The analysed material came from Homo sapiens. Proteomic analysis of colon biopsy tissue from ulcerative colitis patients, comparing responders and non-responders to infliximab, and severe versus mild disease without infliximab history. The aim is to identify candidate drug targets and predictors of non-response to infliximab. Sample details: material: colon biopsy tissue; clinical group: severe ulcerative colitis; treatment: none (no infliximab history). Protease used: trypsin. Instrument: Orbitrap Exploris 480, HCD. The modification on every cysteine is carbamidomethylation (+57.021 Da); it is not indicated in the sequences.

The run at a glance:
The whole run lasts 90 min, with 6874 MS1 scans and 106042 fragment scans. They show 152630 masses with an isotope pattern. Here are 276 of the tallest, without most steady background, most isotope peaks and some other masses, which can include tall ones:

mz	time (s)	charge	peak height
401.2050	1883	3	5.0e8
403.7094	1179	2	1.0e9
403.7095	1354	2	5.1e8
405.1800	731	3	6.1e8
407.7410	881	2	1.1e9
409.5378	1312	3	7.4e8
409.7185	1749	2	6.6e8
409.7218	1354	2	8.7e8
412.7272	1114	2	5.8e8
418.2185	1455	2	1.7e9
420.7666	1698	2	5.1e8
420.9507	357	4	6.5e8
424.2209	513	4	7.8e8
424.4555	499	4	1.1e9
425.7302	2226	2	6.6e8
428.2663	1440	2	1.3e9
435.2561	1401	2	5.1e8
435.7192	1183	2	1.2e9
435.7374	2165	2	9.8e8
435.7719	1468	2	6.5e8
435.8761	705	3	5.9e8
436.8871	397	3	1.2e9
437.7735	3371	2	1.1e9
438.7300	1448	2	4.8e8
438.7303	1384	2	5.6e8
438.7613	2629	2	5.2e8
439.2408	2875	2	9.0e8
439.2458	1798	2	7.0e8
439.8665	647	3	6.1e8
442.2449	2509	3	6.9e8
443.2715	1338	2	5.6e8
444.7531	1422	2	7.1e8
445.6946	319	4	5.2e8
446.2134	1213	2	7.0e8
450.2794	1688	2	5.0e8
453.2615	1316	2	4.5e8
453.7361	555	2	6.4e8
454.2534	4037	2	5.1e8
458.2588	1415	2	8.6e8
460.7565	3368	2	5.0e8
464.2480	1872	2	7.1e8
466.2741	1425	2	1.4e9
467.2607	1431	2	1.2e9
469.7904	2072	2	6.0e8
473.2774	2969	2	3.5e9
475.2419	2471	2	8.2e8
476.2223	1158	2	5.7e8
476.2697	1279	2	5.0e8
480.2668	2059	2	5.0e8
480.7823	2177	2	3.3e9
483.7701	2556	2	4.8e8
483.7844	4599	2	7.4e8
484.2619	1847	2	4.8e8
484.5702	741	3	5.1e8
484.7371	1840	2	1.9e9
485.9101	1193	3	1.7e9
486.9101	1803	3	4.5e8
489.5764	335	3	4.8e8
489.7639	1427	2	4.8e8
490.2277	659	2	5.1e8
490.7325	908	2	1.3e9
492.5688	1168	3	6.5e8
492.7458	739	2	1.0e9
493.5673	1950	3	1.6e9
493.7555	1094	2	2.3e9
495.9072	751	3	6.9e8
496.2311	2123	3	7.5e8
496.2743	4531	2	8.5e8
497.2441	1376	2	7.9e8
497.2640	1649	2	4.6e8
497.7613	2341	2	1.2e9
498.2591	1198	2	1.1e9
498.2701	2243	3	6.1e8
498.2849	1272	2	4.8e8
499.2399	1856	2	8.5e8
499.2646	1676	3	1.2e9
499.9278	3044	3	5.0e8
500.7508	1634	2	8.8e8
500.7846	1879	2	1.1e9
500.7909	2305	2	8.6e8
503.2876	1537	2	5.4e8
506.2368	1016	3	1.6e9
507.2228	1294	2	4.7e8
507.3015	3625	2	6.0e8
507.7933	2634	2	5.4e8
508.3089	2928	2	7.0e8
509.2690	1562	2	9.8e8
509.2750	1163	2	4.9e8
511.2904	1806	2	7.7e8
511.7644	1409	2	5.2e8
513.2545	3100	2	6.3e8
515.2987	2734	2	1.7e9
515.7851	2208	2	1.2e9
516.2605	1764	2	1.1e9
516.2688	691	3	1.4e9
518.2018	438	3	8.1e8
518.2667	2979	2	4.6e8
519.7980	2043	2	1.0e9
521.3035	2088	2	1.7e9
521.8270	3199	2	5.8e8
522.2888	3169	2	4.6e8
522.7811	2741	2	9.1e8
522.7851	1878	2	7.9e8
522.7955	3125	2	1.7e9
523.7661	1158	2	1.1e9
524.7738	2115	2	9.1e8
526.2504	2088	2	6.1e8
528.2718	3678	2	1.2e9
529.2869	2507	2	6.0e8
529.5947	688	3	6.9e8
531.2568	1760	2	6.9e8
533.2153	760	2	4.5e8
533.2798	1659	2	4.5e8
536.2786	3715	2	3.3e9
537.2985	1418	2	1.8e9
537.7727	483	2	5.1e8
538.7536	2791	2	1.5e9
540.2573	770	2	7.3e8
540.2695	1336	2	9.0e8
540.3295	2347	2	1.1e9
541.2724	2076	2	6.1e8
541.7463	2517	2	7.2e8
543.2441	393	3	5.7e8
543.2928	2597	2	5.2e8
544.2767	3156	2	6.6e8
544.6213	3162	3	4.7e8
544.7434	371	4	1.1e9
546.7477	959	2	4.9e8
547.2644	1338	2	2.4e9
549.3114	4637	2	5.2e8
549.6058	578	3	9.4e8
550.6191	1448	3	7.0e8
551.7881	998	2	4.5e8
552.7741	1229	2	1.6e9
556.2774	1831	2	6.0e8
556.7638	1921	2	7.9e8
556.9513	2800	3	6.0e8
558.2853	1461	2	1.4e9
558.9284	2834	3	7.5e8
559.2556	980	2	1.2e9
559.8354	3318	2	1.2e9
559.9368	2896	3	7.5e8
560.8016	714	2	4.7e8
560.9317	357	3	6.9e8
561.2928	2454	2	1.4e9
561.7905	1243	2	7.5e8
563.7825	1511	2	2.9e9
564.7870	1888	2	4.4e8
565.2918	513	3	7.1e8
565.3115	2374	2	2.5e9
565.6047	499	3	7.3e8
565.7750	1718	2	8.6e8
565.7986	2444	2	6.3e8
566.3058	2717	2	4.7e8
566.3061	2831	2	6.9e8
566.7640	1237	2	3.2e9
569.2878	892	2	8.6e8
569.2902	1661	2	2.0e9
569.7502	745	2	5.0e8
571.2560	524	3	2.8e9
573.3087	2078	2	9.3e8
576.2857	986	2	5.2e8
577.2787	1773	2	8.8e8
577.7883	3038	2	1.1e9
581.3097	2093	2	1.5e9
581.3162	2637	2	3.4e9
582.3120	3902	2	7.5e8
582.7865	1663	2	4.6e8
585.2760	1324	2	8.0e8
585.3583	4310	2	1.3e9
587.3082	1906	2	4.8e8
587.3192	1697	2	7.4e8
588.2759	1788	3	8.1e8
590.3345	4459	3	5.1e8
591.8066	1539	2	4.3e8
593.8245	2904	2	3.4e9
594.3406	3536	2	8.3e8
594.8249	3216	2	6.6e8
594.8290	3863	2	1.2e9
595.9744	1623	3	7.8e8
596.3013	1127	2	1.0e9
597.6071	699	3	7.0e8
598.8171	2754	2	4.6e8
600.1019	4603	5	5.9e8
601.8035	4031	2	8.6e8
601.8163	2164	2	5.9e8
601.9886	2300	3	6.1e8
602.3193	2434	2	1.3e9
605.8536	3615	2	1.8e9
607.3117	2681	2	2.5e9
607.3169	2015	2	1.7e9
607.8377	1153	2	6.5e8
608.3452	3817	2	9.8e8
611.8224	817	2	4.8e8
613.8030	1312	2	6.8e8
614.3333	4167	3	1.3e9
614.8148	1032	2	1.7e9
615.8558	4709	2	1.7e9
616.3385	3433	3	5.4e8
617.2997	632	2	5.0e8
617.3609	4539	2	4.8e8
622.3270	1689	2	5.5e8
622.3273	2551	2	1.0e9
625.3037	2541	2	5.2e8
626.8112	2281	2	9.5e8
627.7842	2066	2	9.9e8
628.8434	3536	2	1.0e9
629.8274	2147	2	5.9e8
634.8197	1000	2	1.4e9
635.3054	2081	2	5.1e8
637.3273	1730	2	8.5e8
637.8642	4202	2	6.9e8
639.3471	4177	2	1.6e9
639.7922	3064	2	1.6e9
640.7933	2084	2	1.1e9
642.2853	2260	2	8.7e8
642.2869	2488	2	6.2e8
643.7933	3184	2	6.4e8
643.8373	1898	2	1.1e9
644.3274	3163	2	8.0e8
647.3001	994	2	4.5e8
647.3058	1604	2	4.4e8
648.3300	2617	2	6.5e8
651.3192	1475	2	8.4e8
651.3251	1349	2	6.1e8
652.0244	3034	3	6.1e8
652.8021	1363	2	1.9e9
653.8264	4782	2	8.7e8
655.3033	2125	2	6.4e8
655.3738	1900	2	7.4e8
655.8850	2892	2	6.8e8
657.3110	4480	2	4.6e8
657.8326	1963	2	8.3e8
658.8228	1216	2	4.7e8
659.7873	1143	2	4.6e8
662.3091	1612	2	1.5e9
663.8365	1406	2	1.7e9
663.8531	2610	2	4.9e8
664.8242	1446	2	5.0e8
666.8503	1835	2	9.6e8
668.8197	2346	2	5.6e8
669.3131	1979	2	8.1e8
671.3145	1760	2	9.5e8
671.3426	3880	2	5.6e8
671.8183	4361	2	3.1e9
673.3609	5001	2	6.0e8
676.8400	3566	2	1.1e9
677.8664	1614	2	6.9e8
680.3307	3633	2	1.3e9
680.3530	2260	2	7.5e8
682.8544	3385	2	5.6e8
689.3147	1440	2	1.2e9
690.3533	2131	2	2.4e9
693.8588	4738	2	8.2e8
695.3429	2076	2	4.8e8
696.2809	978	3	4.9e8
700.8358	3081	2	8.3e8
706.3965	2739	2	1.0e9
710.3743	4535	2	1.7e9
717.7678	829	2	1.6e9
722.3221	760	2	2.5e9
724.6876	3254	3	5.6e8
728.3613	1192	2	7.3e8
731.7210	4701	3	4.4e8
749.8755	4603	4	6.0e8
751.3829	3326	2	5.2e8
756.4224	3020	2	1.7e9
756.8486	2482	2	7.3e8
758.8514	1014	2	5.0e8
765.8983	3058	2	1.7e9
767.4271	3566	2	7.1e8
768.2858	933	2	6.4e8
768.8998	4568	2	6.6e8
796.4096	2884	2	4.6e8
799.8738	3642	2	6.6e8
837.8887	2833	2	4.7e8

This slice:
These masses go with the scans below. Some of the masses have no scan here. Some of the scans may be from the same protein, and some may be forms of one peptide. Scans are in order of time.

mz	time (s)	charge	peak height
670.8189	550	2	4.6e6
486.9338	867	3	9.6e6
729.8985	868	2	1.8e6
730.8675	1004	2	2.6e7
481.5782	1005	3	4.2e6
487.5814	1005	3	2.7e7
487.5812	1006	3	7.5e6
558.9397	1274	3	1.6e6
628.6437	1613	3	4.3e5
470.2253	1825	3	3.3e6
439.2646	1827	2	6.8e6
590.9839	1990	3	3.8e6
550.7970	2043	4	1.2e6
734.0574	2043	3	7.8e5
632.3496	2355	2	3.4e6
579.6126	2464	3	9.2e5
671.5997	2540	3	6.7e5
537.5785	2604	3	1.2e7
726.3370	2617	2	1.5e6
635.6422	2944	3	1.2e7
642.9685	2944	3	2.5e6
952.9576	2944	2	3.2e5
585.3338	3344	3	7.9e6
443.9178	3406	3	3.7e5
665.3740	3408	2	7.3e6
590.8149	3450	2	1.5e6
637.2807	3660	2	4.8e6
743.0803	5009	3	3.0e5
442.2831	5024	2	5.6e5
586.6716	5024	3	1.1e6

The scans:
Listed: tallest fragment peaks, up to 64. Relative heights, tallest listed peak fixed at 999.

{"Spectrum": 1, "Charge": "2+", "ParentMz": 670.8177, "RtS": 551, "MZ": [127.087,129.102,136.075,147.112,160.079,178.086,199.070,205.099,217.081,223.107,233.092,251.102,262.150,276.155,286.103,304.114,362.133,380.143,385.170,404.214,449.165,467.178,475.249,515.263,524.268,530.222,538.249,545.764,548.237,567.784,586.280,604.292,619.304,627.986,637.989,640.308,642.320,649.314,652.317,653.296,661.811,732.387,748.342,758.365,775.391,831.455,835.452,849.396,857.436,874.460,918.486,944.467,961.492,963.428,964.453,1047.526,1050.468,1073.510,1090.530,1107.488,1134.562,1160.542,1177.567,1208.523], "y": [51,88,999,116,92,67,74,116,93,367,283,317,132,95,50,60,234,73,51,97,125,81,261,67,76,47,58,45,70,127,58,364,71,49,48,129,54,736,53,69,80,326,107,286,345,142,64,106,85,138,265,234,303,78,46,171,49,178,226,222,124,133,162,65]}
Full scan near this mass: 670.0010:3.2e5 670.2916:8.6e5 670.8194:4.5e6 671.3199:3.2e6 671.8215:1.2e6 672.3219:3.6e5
Explained peaks: y1 = 147.112, y2 = 276.155, y3 = 404.214, y4 = 475.249, y5 = 604.292, y6 = 775.391, y7 = 874.460, y8 = 961.492, y9 = 1090.530, y10 = 1177.567, b2 = 251.102, b3 = 380.143, b4 = 467.178, y1-H2O = 129.102, y5-H2O = 586.280, y6-NH3 = 758.365, y7-NH3 = 857.436, y8-NH3 = 944.467, y9-NH3 = 1073.510, y10-NH3 = 1160.542, b2-H2O = 233.092, b3-H2O = 362.133, b4-H2O = 449.165, b5-H2O = 548.237, a2 = 223.107, parent-H2O++ = 661.811, int. SE-H2O = 199.070, int. SE = 217.081, int. SES-H2O = 286.103, int. SES = 304.114, Y immonium = 136.075
Likeliest peptide: YSESVK[Carbamyl]EAQEK (90%)
From: Tropomyosin beta chain (TPM2, P07951)

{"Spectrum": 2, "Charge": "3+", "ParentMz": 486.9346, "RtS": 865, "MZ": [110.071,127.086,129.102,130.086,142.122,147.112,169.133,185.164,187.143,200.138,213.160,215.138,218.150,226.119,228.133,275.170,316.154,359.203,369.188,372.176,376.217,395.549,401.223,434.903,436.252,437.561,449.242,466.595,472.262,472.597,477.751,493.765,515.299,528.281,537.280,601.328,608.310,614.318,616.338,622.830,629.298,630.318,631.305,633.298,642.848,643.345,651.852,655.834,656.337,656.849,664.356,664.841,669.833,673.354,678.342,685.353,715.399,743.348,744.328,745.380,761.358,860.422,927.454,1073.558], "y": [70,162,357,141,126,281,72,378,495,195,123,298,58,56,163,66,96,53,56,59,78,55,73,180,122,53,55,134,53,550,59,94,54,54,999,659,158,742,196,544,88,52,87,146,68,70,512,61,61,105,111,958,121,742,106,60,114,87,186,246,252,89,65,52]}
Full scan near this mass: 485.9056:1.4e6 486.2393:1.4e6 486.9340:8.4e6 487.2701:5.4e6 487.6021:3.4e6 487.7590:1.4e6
Explained peaks: y1 = 147.112, y2 = 218.150, y3 = 275.170, y4 = 376.217, y7 = 715.399, y8++ = 436.252, y9++ = 493.765, y10 = 1073.558, y10++ = 537.280, y11++ = 622.830, y12++ = 673.354, y12+++ = 449.242, b2 = 215.138, b12++ = 656.849, y1-H2O = 129.102, y1-NH3 = 130.086, y2-H2O = 200.138, y10-H2O++ = 528.281, y11-NH3++ = 614.318, y12-H2O++ = 664.356, y12-NH3++ = 664.841, b4-H2O++ = 228.133, a2 = 187.143, int. DRP = 369.188
Likeliest peptide: LTK[Carbamyl]SDRPELTGAK (90%)
From: Electron transfer flavoprotein subunit alpha, mitochondrial (ETFA, P13804)

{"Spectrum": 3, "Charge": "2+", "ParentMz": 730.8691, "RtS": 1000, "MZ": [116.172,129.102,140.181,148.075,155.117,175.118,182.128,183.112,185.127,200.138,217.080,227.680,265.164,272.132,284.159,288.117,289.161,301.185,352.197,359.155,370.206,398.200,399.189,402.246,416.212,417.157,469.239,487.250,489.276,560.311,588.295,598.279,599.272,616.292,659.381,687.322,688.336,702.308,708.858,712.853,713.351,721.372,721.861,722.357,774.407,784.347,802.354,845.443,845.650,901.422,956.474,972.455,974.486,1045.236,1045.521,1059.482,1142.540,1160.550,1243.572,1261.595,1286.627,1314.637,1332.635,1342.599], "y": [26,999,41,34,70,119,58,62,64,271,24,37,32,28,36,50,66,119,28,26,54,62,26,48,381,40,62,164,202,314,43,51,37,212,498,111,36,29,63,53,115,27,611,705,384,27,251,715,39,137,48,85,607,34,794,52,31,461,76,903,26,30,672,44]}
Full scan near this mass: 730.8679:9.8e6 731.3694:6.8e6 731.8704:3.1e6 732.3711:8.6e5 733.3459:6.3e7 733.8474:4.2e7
Explained peaks: y1 = 175.118, y2 = 289.161, y3 = 402.246, y4 = 489.276, y5 = 560.311, y6 = 659.381, y7 = 774.407, y8 = 845.443, y9 = 974.486, y10 = 1045.521, y11 = 1160.550, y12 = 1261.595, y13 = 1332.635, b2 = 200.138, b3 = 301.185, b4 = 416.212, b5 = 487.250, b6 = 616.292, b7 = 687.322, b8 = 802.354, b9 = 901.422, b10 = 972.455, b11 = 1059.482, b13 = 1286.627, y2-NH3 = 272.132, y9-H2O = 956.474, y11-H2O = 1142.540, b2-H2O = 182.128, b2-NH3 = 183.112, b3-NH3 = 284.159, b4-H2O = 398.200, b4-NH3 = 399.189, b5-H2O = 469.239, b6-H2O = 598.279, b8-H2O = 784.347, a6 = 588.295, parent-H2O++ = 721.861, parent-NH3++ = 722.357, int. TD = 217.080, int. ATD = 288.117, int. ATDA = 359.155, int. TDAE = 417.157
Likeliest peptide: KATDAEADVASLNR (99%)
From: Tropomyosin beta chain (TPM2, P07951) (or a close relative)

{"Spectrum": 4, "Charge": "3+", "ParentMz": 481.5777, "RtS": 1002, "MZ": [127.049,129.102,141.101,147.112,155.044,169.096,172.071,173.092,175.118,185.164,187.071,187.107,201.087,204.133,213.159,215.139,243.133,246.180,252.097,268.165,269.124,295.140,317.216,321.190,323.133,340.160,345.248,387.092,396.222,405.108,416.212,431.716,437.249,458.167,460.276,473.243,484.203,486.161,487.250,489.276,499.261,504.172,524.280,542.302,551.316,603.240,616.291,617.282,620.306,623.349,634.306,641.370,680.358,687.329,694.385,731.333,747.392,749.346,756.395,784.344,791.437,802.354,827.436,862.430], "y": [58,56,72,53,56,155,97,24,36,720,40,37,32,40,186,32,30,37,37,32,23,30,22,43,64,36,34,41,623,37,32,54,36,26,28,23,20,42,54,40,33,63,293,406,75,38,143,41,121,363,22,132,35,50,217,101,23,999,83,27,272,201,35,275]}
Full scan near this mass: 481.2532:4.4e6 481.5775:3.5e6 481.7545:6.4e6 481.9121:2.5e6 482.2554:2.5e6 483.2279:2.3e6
Compared with scan 3, this peptide measures about 18.01 Da lighter. Shared peaks include that scan's b4, b5, b6, b7, b8 and y1. Shifted by that mass: scan 3's y5 to 542.302, y6 to 641.370, y7 to 756.395, y8 to 827.436.
Explained peaks: y1 = 175.118, y5 = 542.302, y6 = 641.370, y6++ = 321.190, y7 = 756.395, y8 = 827.436, b4 = 416.212, b5 = 487.250, b6 = 616.291, b7 = 687.329, b8 = 802.354, b8-H2O = 784.344
Likeliest peptide: KATDAEADVAS[Dehydrated]LNR (65%)
From: Tropomyosin beta chain (TPM2, P07951) (or a close relative), if the peptide is right

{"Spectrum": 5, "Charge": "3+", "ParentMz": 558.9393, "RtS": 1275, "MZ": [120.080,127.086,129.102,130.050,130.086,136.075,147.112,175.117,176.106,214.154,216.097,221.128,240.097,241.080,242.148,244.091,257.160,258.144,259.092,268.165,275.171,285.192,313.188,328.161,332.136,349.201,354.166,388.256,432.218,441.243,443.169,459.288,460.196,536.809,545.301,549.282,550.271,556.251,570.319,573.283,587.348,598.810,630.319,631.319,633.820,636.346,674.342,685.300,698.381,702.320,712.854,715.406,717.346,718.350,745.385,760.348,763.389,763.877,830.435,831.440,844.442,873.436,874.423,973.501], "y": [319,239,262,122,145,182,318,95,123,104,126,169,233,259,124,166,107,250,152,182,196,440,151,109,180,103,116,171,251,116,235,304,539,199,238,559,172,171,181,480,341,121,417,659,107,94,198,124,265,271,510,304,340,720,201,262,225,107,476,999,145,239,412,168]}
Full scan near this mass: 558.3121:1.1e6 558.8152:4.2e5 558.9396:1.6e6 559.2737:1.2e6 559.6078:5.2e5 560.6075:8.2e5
Explained peaks: y1 = 147.112, y2 = 275.171, y3 = 388.256, y4 = 459.288, y5 = 587.348, y6 = 715.406, y7 = 844.442, y8 = 973.501, b2 = 332.136, b3 = 460.196, b4 = 573.283, b5 = 702.320, y1-H2O = 129.102, y1-NH3 = 130.086, y2-H2O = 257.160, y2-NH3 = 258.144, y5-NH3 = 570.319, y6-NH3 = 698.381, b3-NH3 = 443.169, b4-NH3 = 556.251, b5-NH3 = 685.300, int. QAL = 313.188, int. QQA = 328.161, int. QQAL = 441.243
Likeliest peptide: CK[Carbamyl]QLEEEQQALQK (60%) / [Carbamyl]-CKQLEEEQQALQK (30%)
From: Tropomyosin beta chain (TPM2, P07951)

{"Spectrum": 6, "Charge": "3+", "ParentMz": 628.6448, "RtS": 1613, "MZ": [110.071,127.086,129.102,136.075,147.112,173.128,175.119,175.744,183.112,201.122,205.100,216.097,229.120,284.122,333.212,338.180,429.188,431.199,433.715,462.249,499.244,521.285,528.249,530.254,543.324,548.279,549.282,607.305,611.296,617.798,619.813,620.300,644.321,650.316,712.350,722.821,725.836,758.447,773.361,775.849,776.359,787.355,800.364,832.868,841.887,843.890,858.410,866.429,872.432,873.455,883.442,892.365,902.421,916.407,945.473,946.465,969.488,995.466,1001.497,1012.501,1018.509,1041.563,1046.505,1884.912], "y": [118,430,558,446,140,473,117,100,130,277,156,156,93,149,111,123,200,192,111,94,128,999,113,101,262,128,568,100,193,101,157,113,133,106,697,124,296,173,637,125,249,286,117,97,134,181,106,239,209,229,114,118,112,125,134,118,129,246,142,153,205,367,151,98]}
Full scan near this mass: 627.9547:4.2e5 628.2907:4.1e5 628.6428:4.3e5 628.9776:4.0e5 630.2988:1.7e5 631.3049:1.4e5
Explained peaks: y1 = 147.112, y3 = 333.212, y4 = 462.249, y5 = 549.282, y6 = 712.350, y7 = 883.442, y8 = 1012.501, b6 = 644.321, b7 = 773.361, b8 = 872.432, b13++ = 776.359, y1-H2O = 129.102, y7-NH3 = 866.429, y7-NH3++ = 433.715, y8-NH3 = 995.466, Y immonium = 136.075
Likeliest peptide: LKGTEDEVEK[Carbamyl]YSESVK (90%)
From: Tropomyosin beta chain (TPM2, P07951)

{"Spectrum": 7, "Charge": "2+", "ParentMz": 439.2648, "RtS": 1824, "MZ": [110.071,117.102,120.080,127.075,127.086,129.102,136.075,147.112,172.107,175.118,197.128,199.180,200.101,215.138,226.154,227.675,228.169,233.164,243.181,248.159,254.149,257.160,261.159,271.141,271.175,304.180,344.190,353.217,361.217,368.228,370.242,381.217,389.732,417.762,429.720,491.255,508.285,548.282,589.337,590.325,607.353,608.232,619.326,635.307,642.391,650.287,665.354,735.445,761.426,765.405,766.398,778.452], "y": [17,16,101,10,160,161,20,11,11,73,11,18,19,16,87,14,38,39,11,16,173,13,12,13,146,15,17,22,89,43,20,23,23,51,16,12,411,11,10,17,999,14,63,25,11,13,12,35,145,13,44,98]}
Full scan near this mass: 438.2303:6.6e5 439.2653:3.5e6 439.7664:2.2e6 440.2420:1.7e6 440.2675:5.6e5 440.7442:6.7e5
Explained peaks: y1 = 175.118, y3 = 361.217, y4 = 508.285, y5 = 607.353, y5++ = 304.180, y6 = 778.452, y6++ = 389.732, b2 = 271.175, b3 = 370.242, y2-NH3 = 257.160, y3-NH3 = 344.190, y4-NH3 = 491.255, y5-H2O = 589.337, y5-NH3 = 590.325, y6-NH3 = 761.426, y6-NH3++ = 381.217, b2-NH3 = 254.149, b3-NH3 = 353.217, a2 = 243.181, F immonium = 120.080
Likeliest peptide: VK[Carbamyl]VFSVR (90%)
From: Electron transfer flavoprotein subunit alpha, mitochondrial (ETFA, P13804)

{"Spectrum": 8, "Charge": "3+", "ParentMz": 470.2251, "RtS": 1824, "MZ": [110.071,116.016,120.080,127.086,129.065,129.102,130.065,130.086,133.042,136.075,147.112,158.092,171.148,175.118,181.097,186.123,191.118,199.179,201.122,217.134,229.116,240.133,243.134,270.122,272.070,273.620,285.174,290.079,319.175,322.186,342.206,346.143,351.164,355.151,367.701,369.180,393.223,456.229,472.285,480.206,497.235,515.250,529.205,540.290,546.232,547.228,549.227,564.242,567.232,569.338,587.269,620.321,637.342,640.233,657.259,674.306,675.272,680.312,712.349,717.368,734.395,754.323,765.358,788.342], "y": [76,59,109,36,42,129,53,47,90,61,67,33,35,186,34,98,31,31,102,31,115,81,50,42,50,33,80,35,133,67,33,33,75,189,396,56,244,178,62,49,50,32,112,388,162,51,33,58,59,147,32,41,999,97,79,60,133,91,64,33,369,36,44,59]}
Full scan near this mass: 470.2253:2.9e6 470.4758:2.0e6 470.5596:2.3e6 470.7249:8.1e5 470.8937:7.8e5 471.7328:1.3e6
Explained peaks: y1 = 175.118, y2 = 322.186, y3 = 393.223, y4 = 540.290, y5 = 637.342, y5++ = 319.175, y6 = 734.395, y6++ = 367.701, b5 = 675.272, y1-NH3 = 158.092, y5-NH3 = 620.321, y6-NH3 = 717.368, b2-H2O = 240.133, b4-H2O = 529.205, b5-H2O = 657.259, int. EC-H2O = 272.070, int. EC = 290.079, int. KECQ = 546.232, F immonium = 120.080, C(cam) immonium = 133.042
Likeliest peptide: EKECQPPFAFR (99%)
From: Integrin beta-2 (ITGB2, P05107)

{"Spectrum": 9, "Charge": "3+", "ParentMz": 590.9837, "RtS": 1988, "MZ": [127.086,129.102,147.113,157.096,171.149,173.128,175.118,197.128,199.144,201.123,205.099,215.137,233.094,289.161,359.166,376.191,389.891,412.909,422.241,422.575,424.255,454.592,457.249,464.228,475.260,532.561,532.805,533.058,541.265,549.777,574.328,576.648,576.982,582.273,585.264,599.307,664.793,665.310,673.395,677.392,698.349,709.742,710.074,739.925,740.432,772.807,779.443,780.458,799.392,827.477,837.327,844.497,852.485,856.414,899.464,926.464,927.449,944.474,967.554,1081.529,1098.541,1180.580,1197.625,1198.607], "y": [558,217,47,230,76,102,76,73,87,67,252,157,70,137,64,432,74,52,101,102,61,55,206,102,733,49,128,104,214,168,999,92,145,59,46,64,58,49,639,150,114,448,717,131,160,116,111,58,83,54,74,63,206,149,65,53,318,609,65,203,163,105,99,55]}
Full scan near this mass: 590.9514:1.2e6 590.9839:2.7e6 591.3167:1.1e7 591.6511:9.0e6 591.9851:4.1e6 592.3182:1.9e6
Explained peaks: y1 = 175.118, y3 = 289.161, y4 = 376.191, y5 = 475.260, y6 = 574.328, y7 = 673.395, y8 = 844.497, b3 = 359.166, b5 = 585.264, b6 = 698.349, b7 = 799.392, b8 = 856.414, b9 = 927.449, b9++ = 464.228, b10 = 1098.541, b10++ = 549.777, b11 = 1197.625, b11++ = 599.307, y5-H2O = 457.249, y8-NH3 = 827.477, b10-NH3 = 1081.529, b10-NH3++ = 541.265, b11-NH3 = 1180.580, int. VV-CO = 171.149, int. LT-H2O = 197.128, int. VV = 199.144, int. LT = 215.137
Likeliest peptide: SDRPELTGAK[Carbamyl]VVVSGGR (90%)
From: Electron transfer flavoprotein subunit alpha, mitochondrial (ETFA, P13804)

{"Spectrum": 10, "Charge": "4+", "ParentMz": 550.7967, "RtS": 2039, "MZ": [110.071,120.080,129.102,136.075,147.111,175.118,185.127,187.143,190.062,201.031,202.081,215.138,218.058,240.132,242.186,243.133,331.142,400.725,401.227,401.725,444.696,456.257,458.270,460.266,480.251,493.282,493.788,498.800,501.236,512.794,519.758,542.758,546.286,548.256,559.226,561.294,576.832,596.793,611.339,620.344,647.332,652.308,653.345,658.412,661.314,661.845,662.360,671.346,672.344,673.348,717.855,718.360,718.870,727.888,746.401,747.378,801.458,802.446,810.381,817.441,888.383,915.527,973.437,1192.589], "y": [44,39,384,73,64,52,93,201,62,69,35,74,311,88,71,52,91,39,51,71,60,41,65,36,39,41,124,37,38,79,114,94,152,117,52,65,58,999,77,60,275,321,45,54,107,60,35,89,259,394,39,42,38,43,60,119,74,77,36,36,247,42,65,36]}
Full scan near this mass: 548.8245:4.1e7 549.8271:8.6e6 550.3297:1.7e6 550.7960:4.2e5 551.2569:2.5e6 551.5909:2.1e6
Explained peaks: y1 = 147.111, y5 = 546.286, y6 = 647.332, y7 = 746.401, b9++ = 456.257, b10++ = 512.794, b12++ = 576.832, b13++ = 620.344, b15++ = 727.888, y1-H2O = 129.102, b3-NH3 = 240.132, b3-H2O++ = 120.080, b13-H2O++ = 611.339, b14-NH3++ = 662.360, H immonium = 110.071, Y immonium = 136.075
Likeliest peptide: KAGIAHLYGIAGSTNVTGDQVK (90%)
From: Fructose-1,6-bisphosphatase 1 (FBP1, P09467)

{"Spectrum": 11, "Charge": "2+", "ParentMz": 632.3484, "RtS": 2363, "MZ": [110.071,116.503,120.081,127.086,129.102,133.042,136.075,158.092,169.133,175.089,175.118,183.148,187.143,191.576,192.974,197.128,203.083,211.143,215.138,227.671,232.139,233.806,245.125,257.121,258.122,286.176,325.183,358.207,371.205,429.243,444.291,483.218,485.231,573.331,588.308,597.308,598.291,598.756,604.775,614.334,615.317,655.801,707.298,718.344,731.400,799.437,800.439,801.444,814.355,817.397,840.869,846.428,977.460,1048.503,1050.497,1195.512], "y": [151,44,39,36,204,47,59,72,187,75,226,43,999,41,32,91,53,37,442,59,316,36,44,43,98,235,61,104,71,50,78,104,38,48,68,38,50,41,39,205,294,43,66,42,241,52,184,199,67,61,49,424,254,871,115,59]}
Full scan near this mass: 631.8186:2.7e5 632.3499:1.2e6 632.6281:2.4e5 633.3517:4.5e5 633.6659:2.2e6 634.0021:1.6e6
Explained peaks: no ion series assigned
Likeliest peptide: unknown

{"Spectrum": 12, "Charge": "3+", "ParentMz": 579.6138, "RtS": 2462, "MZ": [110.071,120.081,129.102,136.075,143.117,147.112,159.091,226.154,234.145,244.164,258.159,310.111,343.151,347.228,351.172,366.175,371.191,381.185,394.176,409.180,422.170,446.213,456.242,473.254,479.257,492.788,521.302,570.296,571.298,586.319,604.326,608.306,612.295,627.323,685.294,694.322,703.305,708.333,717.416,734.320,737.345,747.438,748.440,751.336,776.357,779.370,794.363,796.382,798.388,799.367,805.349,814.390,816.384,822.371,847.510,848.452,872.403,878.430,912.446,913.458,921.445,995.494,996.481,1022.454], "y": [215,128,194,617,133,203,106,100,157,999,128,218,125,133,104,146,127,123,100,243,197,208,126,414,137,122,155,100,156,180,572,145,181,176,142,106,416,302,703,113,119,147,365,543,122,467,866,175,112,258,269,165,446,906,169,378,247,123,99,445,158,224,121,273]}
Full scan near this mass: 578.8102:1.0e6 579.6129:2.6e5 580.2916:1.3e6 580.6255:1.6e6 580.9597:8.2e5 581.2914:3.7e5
Explained peaks: y1 = 147.112, y3 = 422.170, y5 = 694.322, y6 = 751.336, y7 = 822.371, y8 = 921.445, b5 = 456.242, b7 = 703.305, b8 = 816.384, y1-H2O = 129.102, y6-NH3 = 734.320, y7-NH3 = 805.349, b7-H2O = 685.294, b8-H2O = 798.388, a2 = 143.117
Likeliest peptide: LGGEVSCLVAGTK[Carbamyl]CDK (90%)
From: Electron transfer flavoprotein subunit alpha, mitochondrial (ETFA, P13804)

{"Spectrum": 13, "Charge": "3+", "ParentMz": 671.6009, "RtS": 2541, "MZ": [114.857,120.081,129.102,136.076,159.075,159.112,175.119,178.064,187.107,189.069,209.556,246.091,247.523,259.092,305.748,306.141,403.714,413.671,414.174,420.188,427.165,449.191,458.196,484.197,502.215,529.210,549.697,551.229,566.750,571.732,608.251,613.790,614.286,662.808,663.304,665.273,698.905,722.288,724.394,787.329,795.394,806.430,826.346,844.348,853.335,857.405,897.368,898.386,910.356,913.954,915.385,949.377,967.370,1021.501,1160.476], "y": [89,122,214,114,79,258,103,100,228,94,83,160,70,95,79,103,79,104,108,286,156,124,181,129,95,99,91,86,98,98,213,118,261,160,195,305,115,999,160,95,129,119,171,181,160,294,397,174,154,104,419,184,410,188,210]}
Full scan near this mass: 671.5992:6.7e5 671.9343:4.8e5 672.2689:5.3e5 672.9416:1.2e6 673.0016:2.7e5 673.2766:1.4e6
Explained peaks: y1 = 175.119, y7 = 910.356, y8++ = 484.197, b2++ = 159.075, b7 = 915.385, b7++ = 458.196, b9++ = 551.229, y8-H2O = 949.377, b7-H2O = 897.368, b7-H2O++ = 449.191, F immonium = 120.081
Likeliest peptide: CRCHPGFEGSACQCER at M+2 (40%)
From: Integrin beta-2 (ITGB2, P05107), if the peptide is right

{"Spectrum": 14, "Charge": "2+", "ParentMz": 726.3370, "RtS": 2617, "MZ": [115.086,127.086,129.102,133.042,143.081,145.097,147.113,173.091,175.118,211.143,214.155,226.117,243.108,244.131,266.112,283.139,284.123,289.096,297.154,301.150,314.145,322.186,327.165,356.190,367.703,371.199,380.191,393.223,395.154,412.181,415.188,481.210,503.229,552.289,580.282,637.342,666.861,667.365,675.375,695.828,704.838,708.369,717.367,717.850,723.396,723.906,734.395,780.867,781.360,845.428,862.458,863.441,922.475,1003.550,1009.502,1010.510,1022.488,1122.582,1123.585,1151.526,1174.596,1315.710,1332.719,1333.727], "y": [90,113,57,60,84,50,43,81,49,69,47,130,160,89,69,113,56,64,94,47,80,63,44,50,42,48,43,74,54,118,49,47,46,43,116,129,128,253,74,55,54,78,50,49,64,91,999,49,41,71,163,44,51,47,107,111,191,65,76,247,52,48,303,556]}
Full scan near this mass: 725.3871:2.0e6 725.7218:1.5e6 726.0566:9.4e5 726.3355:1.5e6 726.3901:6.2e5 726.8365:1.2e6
Against scan 8, the neutral mass is about 43.01 Da heavier. The peaks in common include scan 8's y1, y2, y3, y5, y6 and y6++.
Explained peaks: y1 = 175.118, y2 = 322.186, y3 = 393.223, y5 = 637.342, y6 = 734.395, y6++ = 367.703, y7 = 862.458, y8 = 1022.488, y9 = 1151.526, b2 = 301.150, y6-NH3 = 717.367, y7-NH3 = 845.428, y8-NH3++ = 503.229, b2-H2O = 283.139, b2-NH3 = 284.123, b3-H2O = 412.181, C(cam) immonium = 133.042
Likeliest peptide: EK[Carbamyl]ECQPPFAFR (85%)
From: Integrin beta-2 (ITGB2, P05107)

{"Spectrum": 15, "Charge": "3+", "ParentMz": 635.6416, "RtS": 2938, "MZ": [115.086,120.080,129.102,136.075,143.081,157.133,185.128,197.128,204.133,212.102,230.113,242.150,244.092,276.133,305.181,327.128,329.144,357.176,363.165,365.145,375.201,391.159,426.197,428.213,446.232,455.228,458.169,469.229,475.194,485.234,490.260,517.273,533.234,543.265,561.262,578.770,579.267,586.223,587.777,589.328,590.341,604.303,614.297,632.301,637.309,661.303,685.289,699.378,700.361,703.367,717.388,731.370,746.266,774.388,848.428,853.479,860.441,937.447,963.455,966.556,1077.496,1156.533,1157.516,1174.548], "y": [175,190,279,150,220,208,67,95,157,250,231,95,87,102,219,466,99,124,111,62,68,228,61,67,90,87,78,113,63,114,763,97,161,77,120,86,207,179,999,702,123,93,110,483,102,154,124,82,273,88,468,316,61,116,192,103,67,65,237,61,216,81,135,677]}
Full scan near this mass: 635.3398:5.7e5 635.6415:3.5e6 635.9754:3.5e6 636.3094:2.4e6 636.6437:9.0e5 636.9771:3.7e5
Explained peaks: y2 = 204.133, y3 = 305.181, y5 = 490.260, y6 = 589.328, y7 = 717.388, y8 = 848.428, y9 = 963.455, y10 = 1077.496, y11 = 1174.548, y11++ = 587.777, y12++ = 637.309, b2 = 143.081, b3 = 242.150, b4 = 357.176, b5 = 428.213, b6 = 485.234, b7 = 632.301, b8 = 731.370, y1-H2O = 129.102, y7-H2O = 699.378, y7-NH3 = 700.361, y11-H2O = 1156.533, y11-NH3 = 1157.516, y11-H2O++ = 578.770, y11-NH3++ = 579.267, b7-H2O = 614.297, a2 = 115.086, a7 = 604.303, int. VP = 197.128, int. PN = 212.102, int. QT = 230.113, int. DAG = 244.092, int. AGF = 276.133, int. PND = 327.128, int. AGFV = 375.201, int. DAGF = 391.159, int. VPND = 426.197, int. PNDM = 458.169, int. PNDMQ = 586.223, F immonium = 120.080
Likeliest peptide: AAVDAGFVPNDMQVGQTGK (99%)
From: Electron transfer flavoprotein subunit alpha, mitochondrial (ETFA, P13804)

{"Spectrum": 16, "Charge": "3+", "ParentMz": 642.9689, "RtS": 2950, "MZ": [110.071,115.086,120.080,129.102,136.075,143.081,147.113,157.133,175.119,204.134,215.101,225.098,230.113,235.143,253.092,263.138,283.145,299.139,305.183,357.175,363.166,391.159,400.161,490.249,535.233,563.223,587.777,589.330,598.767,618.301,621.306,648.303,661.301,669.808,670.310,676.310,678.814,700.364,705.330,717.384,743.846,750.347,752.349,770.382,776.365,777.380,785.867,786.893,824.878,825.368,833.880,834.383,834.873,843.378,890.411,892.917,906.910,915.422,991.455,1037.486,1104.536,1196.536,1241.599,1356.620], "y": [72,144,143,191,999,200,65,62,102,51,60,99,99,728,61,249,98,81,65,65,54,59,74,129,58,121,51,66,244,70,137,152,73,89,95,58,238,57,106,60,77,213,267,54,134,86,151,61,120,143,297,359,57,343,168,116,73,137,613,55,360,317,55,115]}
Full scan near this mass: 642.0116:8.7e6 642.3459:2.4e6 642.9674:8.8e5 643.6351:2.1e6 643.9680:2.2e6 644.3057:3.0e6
Against scan 15, this peptide measures about 21.98 Da heavier. Shared peaks include that scan's b2, b4, y2, y3, y6 and y7. Shifted by that mass, divided by the ion's charge: that scan's y11 to 1196.536, y11++ to 598.767, y12++ to 648.303.
Explained peaks: y1 = 147.113, y2 = 204.134, y3 = 305.183, y6 = 589.330, y7 = 717.384, y11 = 1196.536, y11++ = 598.767, y12++ = 648.303, y14++ = 750.347, y15++ = 785.867, y16++ = 843.378, y17++ = 892.917, b2 = 143.081, b4 = 357.175, y1-H2O = 129.102, y7-NH3 = 700.364, y16-H2O++ = 834.383, y16-NH3++ = 834.873, a2 = 115.086, int. DAGF = 391.159, F immonium = 120.080
Likeliest peptide: AAVDAGFVPNDMQVGQTGK + a sodium ion in place of a proton (+21.982 Da) (site open) (90%)
From: Electron transfer flavoprotein subunit alpha, mitochondrial (ETFA, P13804)

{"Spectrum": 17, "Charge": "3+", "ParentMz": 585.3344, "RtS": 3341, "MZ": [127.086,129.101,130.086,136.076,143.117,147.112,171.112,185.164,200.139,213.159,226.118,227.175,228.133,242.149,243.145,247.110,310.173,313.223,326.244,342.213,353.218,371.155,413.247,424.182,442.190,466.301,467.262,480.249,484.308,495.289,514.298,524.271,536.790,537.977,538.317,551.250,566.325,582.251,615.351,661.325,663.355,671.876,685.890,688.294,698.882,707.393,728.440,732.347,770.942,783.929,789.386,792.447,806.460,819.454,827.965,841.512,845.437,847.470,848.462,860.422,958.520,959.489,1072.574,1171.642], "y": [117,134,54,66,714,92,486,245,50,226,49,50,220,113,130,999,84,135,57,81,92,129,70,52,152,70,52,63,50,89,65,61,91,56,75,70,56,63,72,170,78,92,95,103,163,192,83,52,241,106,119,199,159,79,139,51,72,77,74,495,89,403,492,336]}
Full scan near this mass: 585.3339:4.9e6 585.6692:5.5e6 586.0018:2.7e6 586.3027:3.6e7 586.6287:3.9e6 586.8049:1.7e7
Explained peaks: y1 = 147.112, y2 = 310.173, y4 = 524.271, y5 = 661.325, y6 = 789.386, y7 = 860.422, y8 = 959.489, y8++ = 480.249, y9 = 1072.574, y9++ = 536.790, y10 = 1171.642, y11++ = 671.876, y12++ = 707.393, y14++ = 792.447, y15++ = 827.965, b2 = 171.112, b3 = 228.133, y1-H2O = 129.101, y1-NH3 = 130.086, y11-NH3++ = 663.355, y12-NH3++ = 698.882, y14-NH3++ = 783.929, y15-NH3++ = 819.454, b6-NH3 = 566.325, a2 = 143.117, a3 = 200.139, int. VL-CO = 185.164, int. VL = 213.159, int. AGI = 242.149, int. AK[Carbamyl] = 243.145, int. AK[Carbamyl]V = 342.213, int. GIAK[Carbamyl] = 413.247, Y immonium = 136.076
Likeliest peptide: VAGIAK[Carbamyl]VLVAQHDVYK (90%)
From: Electron transfer flavoprotein subunit alpha, mitochondrial (ETFA, P13804)

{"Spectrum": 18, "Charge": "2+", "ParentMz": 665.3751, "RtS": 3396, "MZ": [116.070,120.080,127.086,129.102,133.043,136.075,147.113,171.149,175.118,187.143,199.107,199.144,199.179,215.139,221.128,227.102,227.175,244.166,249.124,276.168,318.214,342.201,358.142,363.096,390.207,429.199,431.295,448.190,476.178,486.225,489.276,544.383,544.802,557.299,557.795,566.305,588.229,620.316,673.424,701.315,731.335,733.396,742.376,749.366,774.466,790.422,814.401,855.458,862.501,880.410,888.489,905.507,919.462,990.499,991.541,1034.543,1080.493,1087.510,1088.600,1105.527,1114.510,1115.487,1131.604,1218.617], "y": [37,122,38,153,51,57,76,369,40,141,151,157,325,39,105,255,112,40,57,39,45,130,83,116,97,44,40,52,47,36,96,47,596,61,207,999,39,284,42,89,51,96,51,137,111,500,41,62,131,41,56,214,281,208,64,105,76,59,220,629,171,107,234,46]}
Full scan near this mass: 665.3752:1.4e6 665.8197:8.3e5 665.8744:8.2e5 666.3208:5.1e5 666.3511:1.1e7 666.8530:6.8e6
Explained peaks: y1 = 147.113, y2 = 318.214, y3 = 431.295, y4 = 544.383, y5 = 673.424, y6 = 774.466, y7 = 905.507, y8 = 1034.543, y9 = 1131.604, y9++ = 566.305, b2 = 199.144, y1-H2O = 129.102, y7-NH3 = 888.489, y9-H2O++ = 557.299, y9-NH3++ = 557.795, a2 = 171.149, int. PEM = 358.142, int. PEMTE = 588.229, int. PEMTEI = 701.315
Likeliest peptide: VVPEMTEILK[Carbamyl]K (90%)
From: Electron transfer flavoprotein subunit alpha, mitochondrial (ETFA, P13804)

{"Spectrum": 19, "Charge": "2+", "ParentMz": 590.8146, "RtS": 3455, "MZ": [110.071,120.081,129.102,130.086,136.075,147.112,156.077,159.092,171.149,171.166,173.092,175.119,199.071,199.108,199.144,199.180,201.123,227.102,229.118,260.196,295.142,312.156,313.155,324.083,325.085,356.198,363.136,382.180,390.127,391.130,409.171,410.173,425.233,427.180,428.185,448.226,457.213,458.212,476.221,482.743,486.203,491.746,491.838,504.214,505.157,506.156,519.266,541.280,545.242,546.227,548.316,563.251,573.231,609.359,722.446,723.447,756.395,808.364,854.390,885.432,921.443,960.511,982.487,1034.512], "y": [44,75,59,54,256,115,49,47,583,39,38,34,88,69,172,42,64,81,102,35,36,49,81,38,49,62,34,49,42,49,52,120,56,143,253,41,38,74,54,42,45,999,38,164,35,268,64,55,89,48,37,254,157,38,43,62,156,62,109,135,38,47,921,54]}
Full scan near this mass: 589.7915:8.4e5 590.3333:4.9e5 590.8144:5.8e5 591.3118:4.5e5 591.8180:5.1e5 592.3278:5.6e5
Relative to scan 18, this peptide measures about 149.12 Da lighter. Recurring here: that scan's b2 and y1. Moved by the same mass, divided by the ion's charge: that scan's y7 to 756.395 (y6 here), y8 to 885.432 (y7 here), y9 to 982.487 (y8 here), y9++ to 491.746 (y8++ here).
Explained peaks: y1 = 147.112, y2 = 260.196, y6 = 756.395, y7 = 885.432, y8 = 982.487, y8++ = 491.746, y9++ = 541.280, b2 = 199.144, b4 = 425.233, b7 = 808.364, b8 = 921.443, b9 = 1034.512, y1-H2O = 129.102, y1-NH3 = 130.086, y8-H2O++ = 482.743, a2 = 171.149, int. PE-CO = 199.108, int. PE = 227.102, int. VPEM = 457.213
Likeliest peptide: VVPEMTEILK with a sodium ion in place of a proton (+21.982 Da) (unlocalised) (90%)
From: Electron transfer flavoprotein subunit alpha, mitochondrial (ETFA, P13804)

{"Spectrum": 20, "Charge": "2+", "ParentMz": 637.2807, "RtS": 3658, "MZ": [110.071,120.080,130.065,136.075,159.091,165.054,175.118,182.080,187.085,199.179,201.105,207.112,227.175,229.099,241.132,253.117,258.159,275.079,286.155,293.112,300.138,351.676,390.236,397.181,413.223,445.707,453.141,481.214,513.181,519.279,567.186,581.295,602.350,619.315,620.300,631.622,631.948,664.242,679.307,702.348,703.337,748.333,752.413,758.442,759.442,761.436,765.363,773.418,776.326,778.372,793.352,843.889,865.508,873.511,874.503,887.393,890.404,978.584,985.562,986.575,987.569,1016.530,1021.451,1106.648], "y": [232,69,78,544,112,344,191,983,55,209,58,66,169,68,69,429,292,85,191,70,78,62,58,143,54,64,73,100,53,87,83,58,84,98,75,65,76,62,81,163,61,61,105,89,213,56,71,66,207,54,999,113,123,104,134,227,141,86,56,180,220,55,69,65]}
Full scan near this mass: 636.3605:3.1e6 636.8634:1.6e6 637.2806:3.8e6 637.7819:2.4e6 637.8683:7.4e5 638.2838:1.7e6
Explained peaks: y1 = 182.080, y2 = 253.117, y4 = 481.214, b2 = 227.175, b3 = 390.236, b4 = 519.279, b5 = 679.307, b6 = 793.352, b7 = 890.404, b8 = 1021.451, b6-NH3 = 776.326, a2 = 199.179, int. PM-CO = 201.105, int. PM = 229.099, int. CN = 275.079, int. YE = 293.112, int. PMA = 300.138, int. YEC = 453.141, int. YECN = 567.186, Y immonium = 136.075
Likeliest peptide: LLYECNPMAY (99%)
From: Fructose-1,6-bisphosphatase 1 (FBP1, P09467)

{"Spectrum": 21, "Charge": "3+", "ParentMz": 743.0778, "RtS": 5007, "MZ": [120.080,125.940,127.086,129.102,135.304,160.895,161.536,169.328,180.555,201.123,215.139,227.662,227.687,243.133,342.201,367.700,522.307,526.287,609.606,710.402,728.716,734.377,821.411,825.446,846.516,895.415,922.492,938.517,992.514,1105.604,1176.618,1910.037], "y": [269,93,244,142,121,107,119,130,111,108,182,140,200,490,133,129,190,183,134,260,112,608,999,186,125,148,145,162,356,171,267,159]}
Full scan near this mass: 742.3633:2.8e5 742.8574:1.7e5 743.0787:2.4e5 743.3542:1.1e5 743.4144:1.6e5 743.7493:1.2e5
Explained peaks: y4 = 522.307, y6 = 734.377, y6++ = 367.700, y7 = 821.411, y8 = 992.514, y9 = 1105.604, y10 = 1176.618, b2 = 243.133, b3 = 342.201, b7 = 710.402, b8 = 825.446, b9 = 938.517, a2 = 215.139, int. IS = 201.123, int. PISDI = 526.287, F immonium = 120.080
Likeliest peptide: LEVAPISDIIAIK[Carbamyl]SPDTFVR (90%)
From: Electron transfer flavoprotein subunit alpha, mitochondrial (ETFA, P13804)

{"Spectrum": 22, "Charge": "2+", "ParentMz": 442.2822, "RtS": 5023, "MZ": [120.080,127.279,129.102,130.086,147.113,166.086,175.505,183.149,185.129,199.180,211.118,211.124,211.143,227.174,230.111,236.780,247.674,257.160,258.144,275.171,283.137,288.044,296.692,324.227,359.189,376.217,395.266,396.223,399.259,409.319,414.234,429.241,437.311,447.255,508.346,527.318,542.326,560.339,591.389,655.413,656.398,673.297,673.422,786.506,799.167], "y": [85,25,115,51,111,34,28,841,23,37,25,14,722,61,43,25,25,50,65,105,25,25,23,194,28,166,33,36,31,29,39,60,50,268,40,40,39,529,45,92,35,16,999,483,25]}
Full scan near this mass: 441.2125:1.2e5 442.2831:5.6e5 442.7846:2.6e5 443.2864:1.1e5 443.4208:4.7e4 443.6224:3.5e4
Explained peaks: y1 = 147.113, y2 = 275.171, y3 = 376.217, y4 = 447.255, y5 = 560.339, y6 = 673.422, y7 = 786.506, b2 = 211.143, b3 = 324.227, b4 = 437.311, b5 = 508.346, y1-H2O = 129.102, y1-NH3 = 130.086, y2-H2O = 257.160, y2-NH3 = 258.144, y3-NH3 = 359.189, y4-H2O = 429.241, y5-H2O = 542.326, y6-H2O = 655.413, y6-NH3 = 656.398, b6-H2O = 591.389, a2 = 183.149, a4 = 409.319, int. LA = 185.129, int. LI-CO = 199.180, int. LI = 227.174, int. TQ = 230.111, int. ILAT = 399.259, int. LATQ = 414.234
Likeliest peptide: PLILATQK (99%)
From: Electron transfer flavoprotein subunit alpha, mitochondrial (ETFA, P13804)

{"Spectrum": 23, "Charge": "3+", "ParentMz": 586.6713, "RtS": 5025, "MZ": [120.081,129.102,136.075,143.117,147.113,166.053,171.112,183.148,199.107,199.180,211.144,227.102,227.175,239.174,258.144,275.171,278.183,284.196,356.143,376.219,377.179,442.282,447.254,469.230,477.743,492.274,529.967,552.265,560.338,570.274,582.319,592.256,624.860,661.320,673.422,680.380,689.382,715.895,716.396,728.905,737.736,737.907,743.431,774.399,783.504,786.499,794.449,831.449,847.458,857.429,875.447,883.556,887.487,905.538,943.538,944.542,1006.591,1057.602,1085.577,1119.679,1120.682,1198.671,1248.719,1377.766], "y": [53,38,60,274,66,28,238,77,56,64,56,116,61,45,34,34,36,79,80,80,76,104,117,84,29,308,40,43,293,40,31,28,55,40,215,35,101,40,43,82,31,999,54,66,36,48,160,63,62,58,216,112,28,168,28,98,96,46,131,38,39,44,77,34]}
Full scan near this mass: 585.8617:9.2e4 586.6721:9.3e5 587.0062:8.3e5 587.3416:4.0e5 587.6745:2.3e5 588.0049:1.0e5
Against scan 22, this peptide measures about 874.44 Da heavier. The two peak together, so the shorter may have broken off the longer in the ion source. Shared peaks include that scan's y1, y2, y3, y4, y5, y6 and y7. Shifted by that mass: scan 22's b2 to 1085.577 (b10 here), b3 to 1198.671 (b11 here).
Explained peaks: y1 = 147.113, y2 = 275.171, y3 = 376.219, y4 = 447.254, y5 = 560.338, y6 = 673.422, y7 = 786.499, y8 = 883.556, y8++ = 442.282, y11 = 1248.719, y11++ = 624.860, y12 = 1377.766, y12++ = 689.382, y13++ = 737.907, y13+++ = 492.274, y14++ = 794.449, y14+++ = 529.967, b2 = 171.112, b3 = 284.196, b6 = 661.320, b7 = 774.399, b8 = 875.447, b10 = 1085.577, b11 = 1198.671, y1-H2O = 129.102, y2-NH3 = 258.144, y12-H2O++ = 680.380, y13-H2O++ = 728.905, b8-H2O = 857.429, a2 = 143.117, int. LP-CO = 183.148, int. TP = 199.107, int. LL-CO = 199.180, int. LP = 211.144, int. PE = 227.102, int. LL = 227.175, int. PEE[Cation:Na]LT = 592.256
Likeliest peptide: GLLPEELTPLILATQK with a sodium ion in place of a proton (+21.982 Da); the site is not settled (90%)
From: Electron transfer flavoprotein subunit alpha, mitochondrial (ETFA, P13804)

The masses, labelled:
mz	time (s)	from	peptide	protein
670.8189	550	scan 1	YSESVK[Carbamyl]EAQEK	TPM2
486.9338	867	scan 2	LTK[Carbamyl]SDRPELTGAK	ETFA
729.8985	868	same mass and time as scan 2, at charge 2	LTK[Carbamyl]SDRPELTGAK	ETFA
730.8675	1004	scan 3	KATDAEADVASLNR	TPM2 (or a close relative)
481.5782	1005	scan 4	KATDAEADVAS[Dehydrated]LNR (uncertain)	TPM2 (or a close relative), if the peptide is right
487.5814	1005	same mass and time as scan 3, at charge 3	KATDAEADVASLNR	TPM2 (or a close relative)
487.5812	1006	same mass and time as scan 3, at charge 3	KATDAEADVASLNR	TPM2 (or a close relative)
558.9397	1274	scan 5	CK[Carbamyl]QLEEEQQALQK (site uncertain)	TPM2
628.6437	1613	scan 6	LKGTEDEVEK[Carbamyl]YSESVK	TPM2
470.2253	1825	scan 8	EKECQPPFAFR	ITGB2
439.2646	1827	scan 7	VK[Carbamyl]VFSVR	ETFA
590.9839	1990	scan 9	SDRPELTGAK[Carbamyl]VVVSGGR	ETFA
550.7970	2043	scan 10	KAGIAHLYGIAGSTNVTGDQVK	FBP1
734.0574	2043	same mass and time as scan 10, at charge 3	KAGIAHLYGIAGSTNVTGDQVK	FBP1
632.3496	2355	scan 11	unlabelled	-
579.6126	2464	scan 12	LGGEVSCLVAGTK[Carbamyl]CDK	ETFA
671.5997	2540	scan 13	CRCHPGFEGSACQCER at M+2 (only a guess)	ITGB2, if the peptide is right
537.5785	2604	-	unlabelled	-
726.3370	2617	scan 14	EK[Carbamyl]ECQPPFAFR	ITGB2
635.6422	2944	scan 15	AAVDAGFVPNDMQVGQTGK	ETFA
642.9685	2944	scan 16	AAVDAGFVPNDMQVGQTGK with a sodium ion in place of a proton (+21.982 Da); the site is not settled	ETFA
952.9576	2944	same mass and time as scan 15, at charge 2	AAVDAGFVPNDMQVGQTGK	ETFA
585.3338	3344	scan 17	VAGIAK[Carbamyl]VLVAQHDVYK	ETFA
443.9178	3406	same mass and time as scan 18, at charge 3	VVPEMTEILK[Carbamyl]K	ETFA
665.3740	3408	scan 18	VVPEMTEILK[Carbamyl]K	ETFA
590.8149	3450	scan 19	VVPEMTEILK, carrying a sodium ion in place of a proton (+21.982 Da) at an undetermined site	ETFA
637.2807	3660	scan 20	LLYECNPMAY	FBP1
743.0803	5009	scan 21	LEVAPISDIIAIK[Carbamyl]SPDTFVR	ETFA
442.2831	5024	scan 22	PLILATQK	ETFA
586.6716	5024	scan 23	GLLPEELTPLILATQK with a sodium ion in place of a proton (+21.982 Da) (unlocalised)	ETFA

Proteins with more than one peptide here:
- Scans 1, 3, 5 and 6: 4 peptides of Tropomyosin beta chain (TPM2, P07951). These scans cover residues 36-48, 50-70 and 77-90 of its 284 residues. 1 of the peptides could also come from a close relative. Scan 4 may belong here too.
- Scans 2, 7, 9, 12, 15, 16, 17, 18, 19, 21, 22 and 23: 11 peptides of Electron transfer flavoprotein subunit alpha, mitochondrial (ETFA, P13804). These scans cover residues 47-62, 70-101, 127-146, 163-169, 204-223, 250-268 and 322-332 of its 333 residues.
- Scans 10 and 20: 2 peptides of Fructose-1,6-bisphosphatase 1 (FBP1, P09467). These scans cover residues 51-72 and 278-287 of its 338 residues.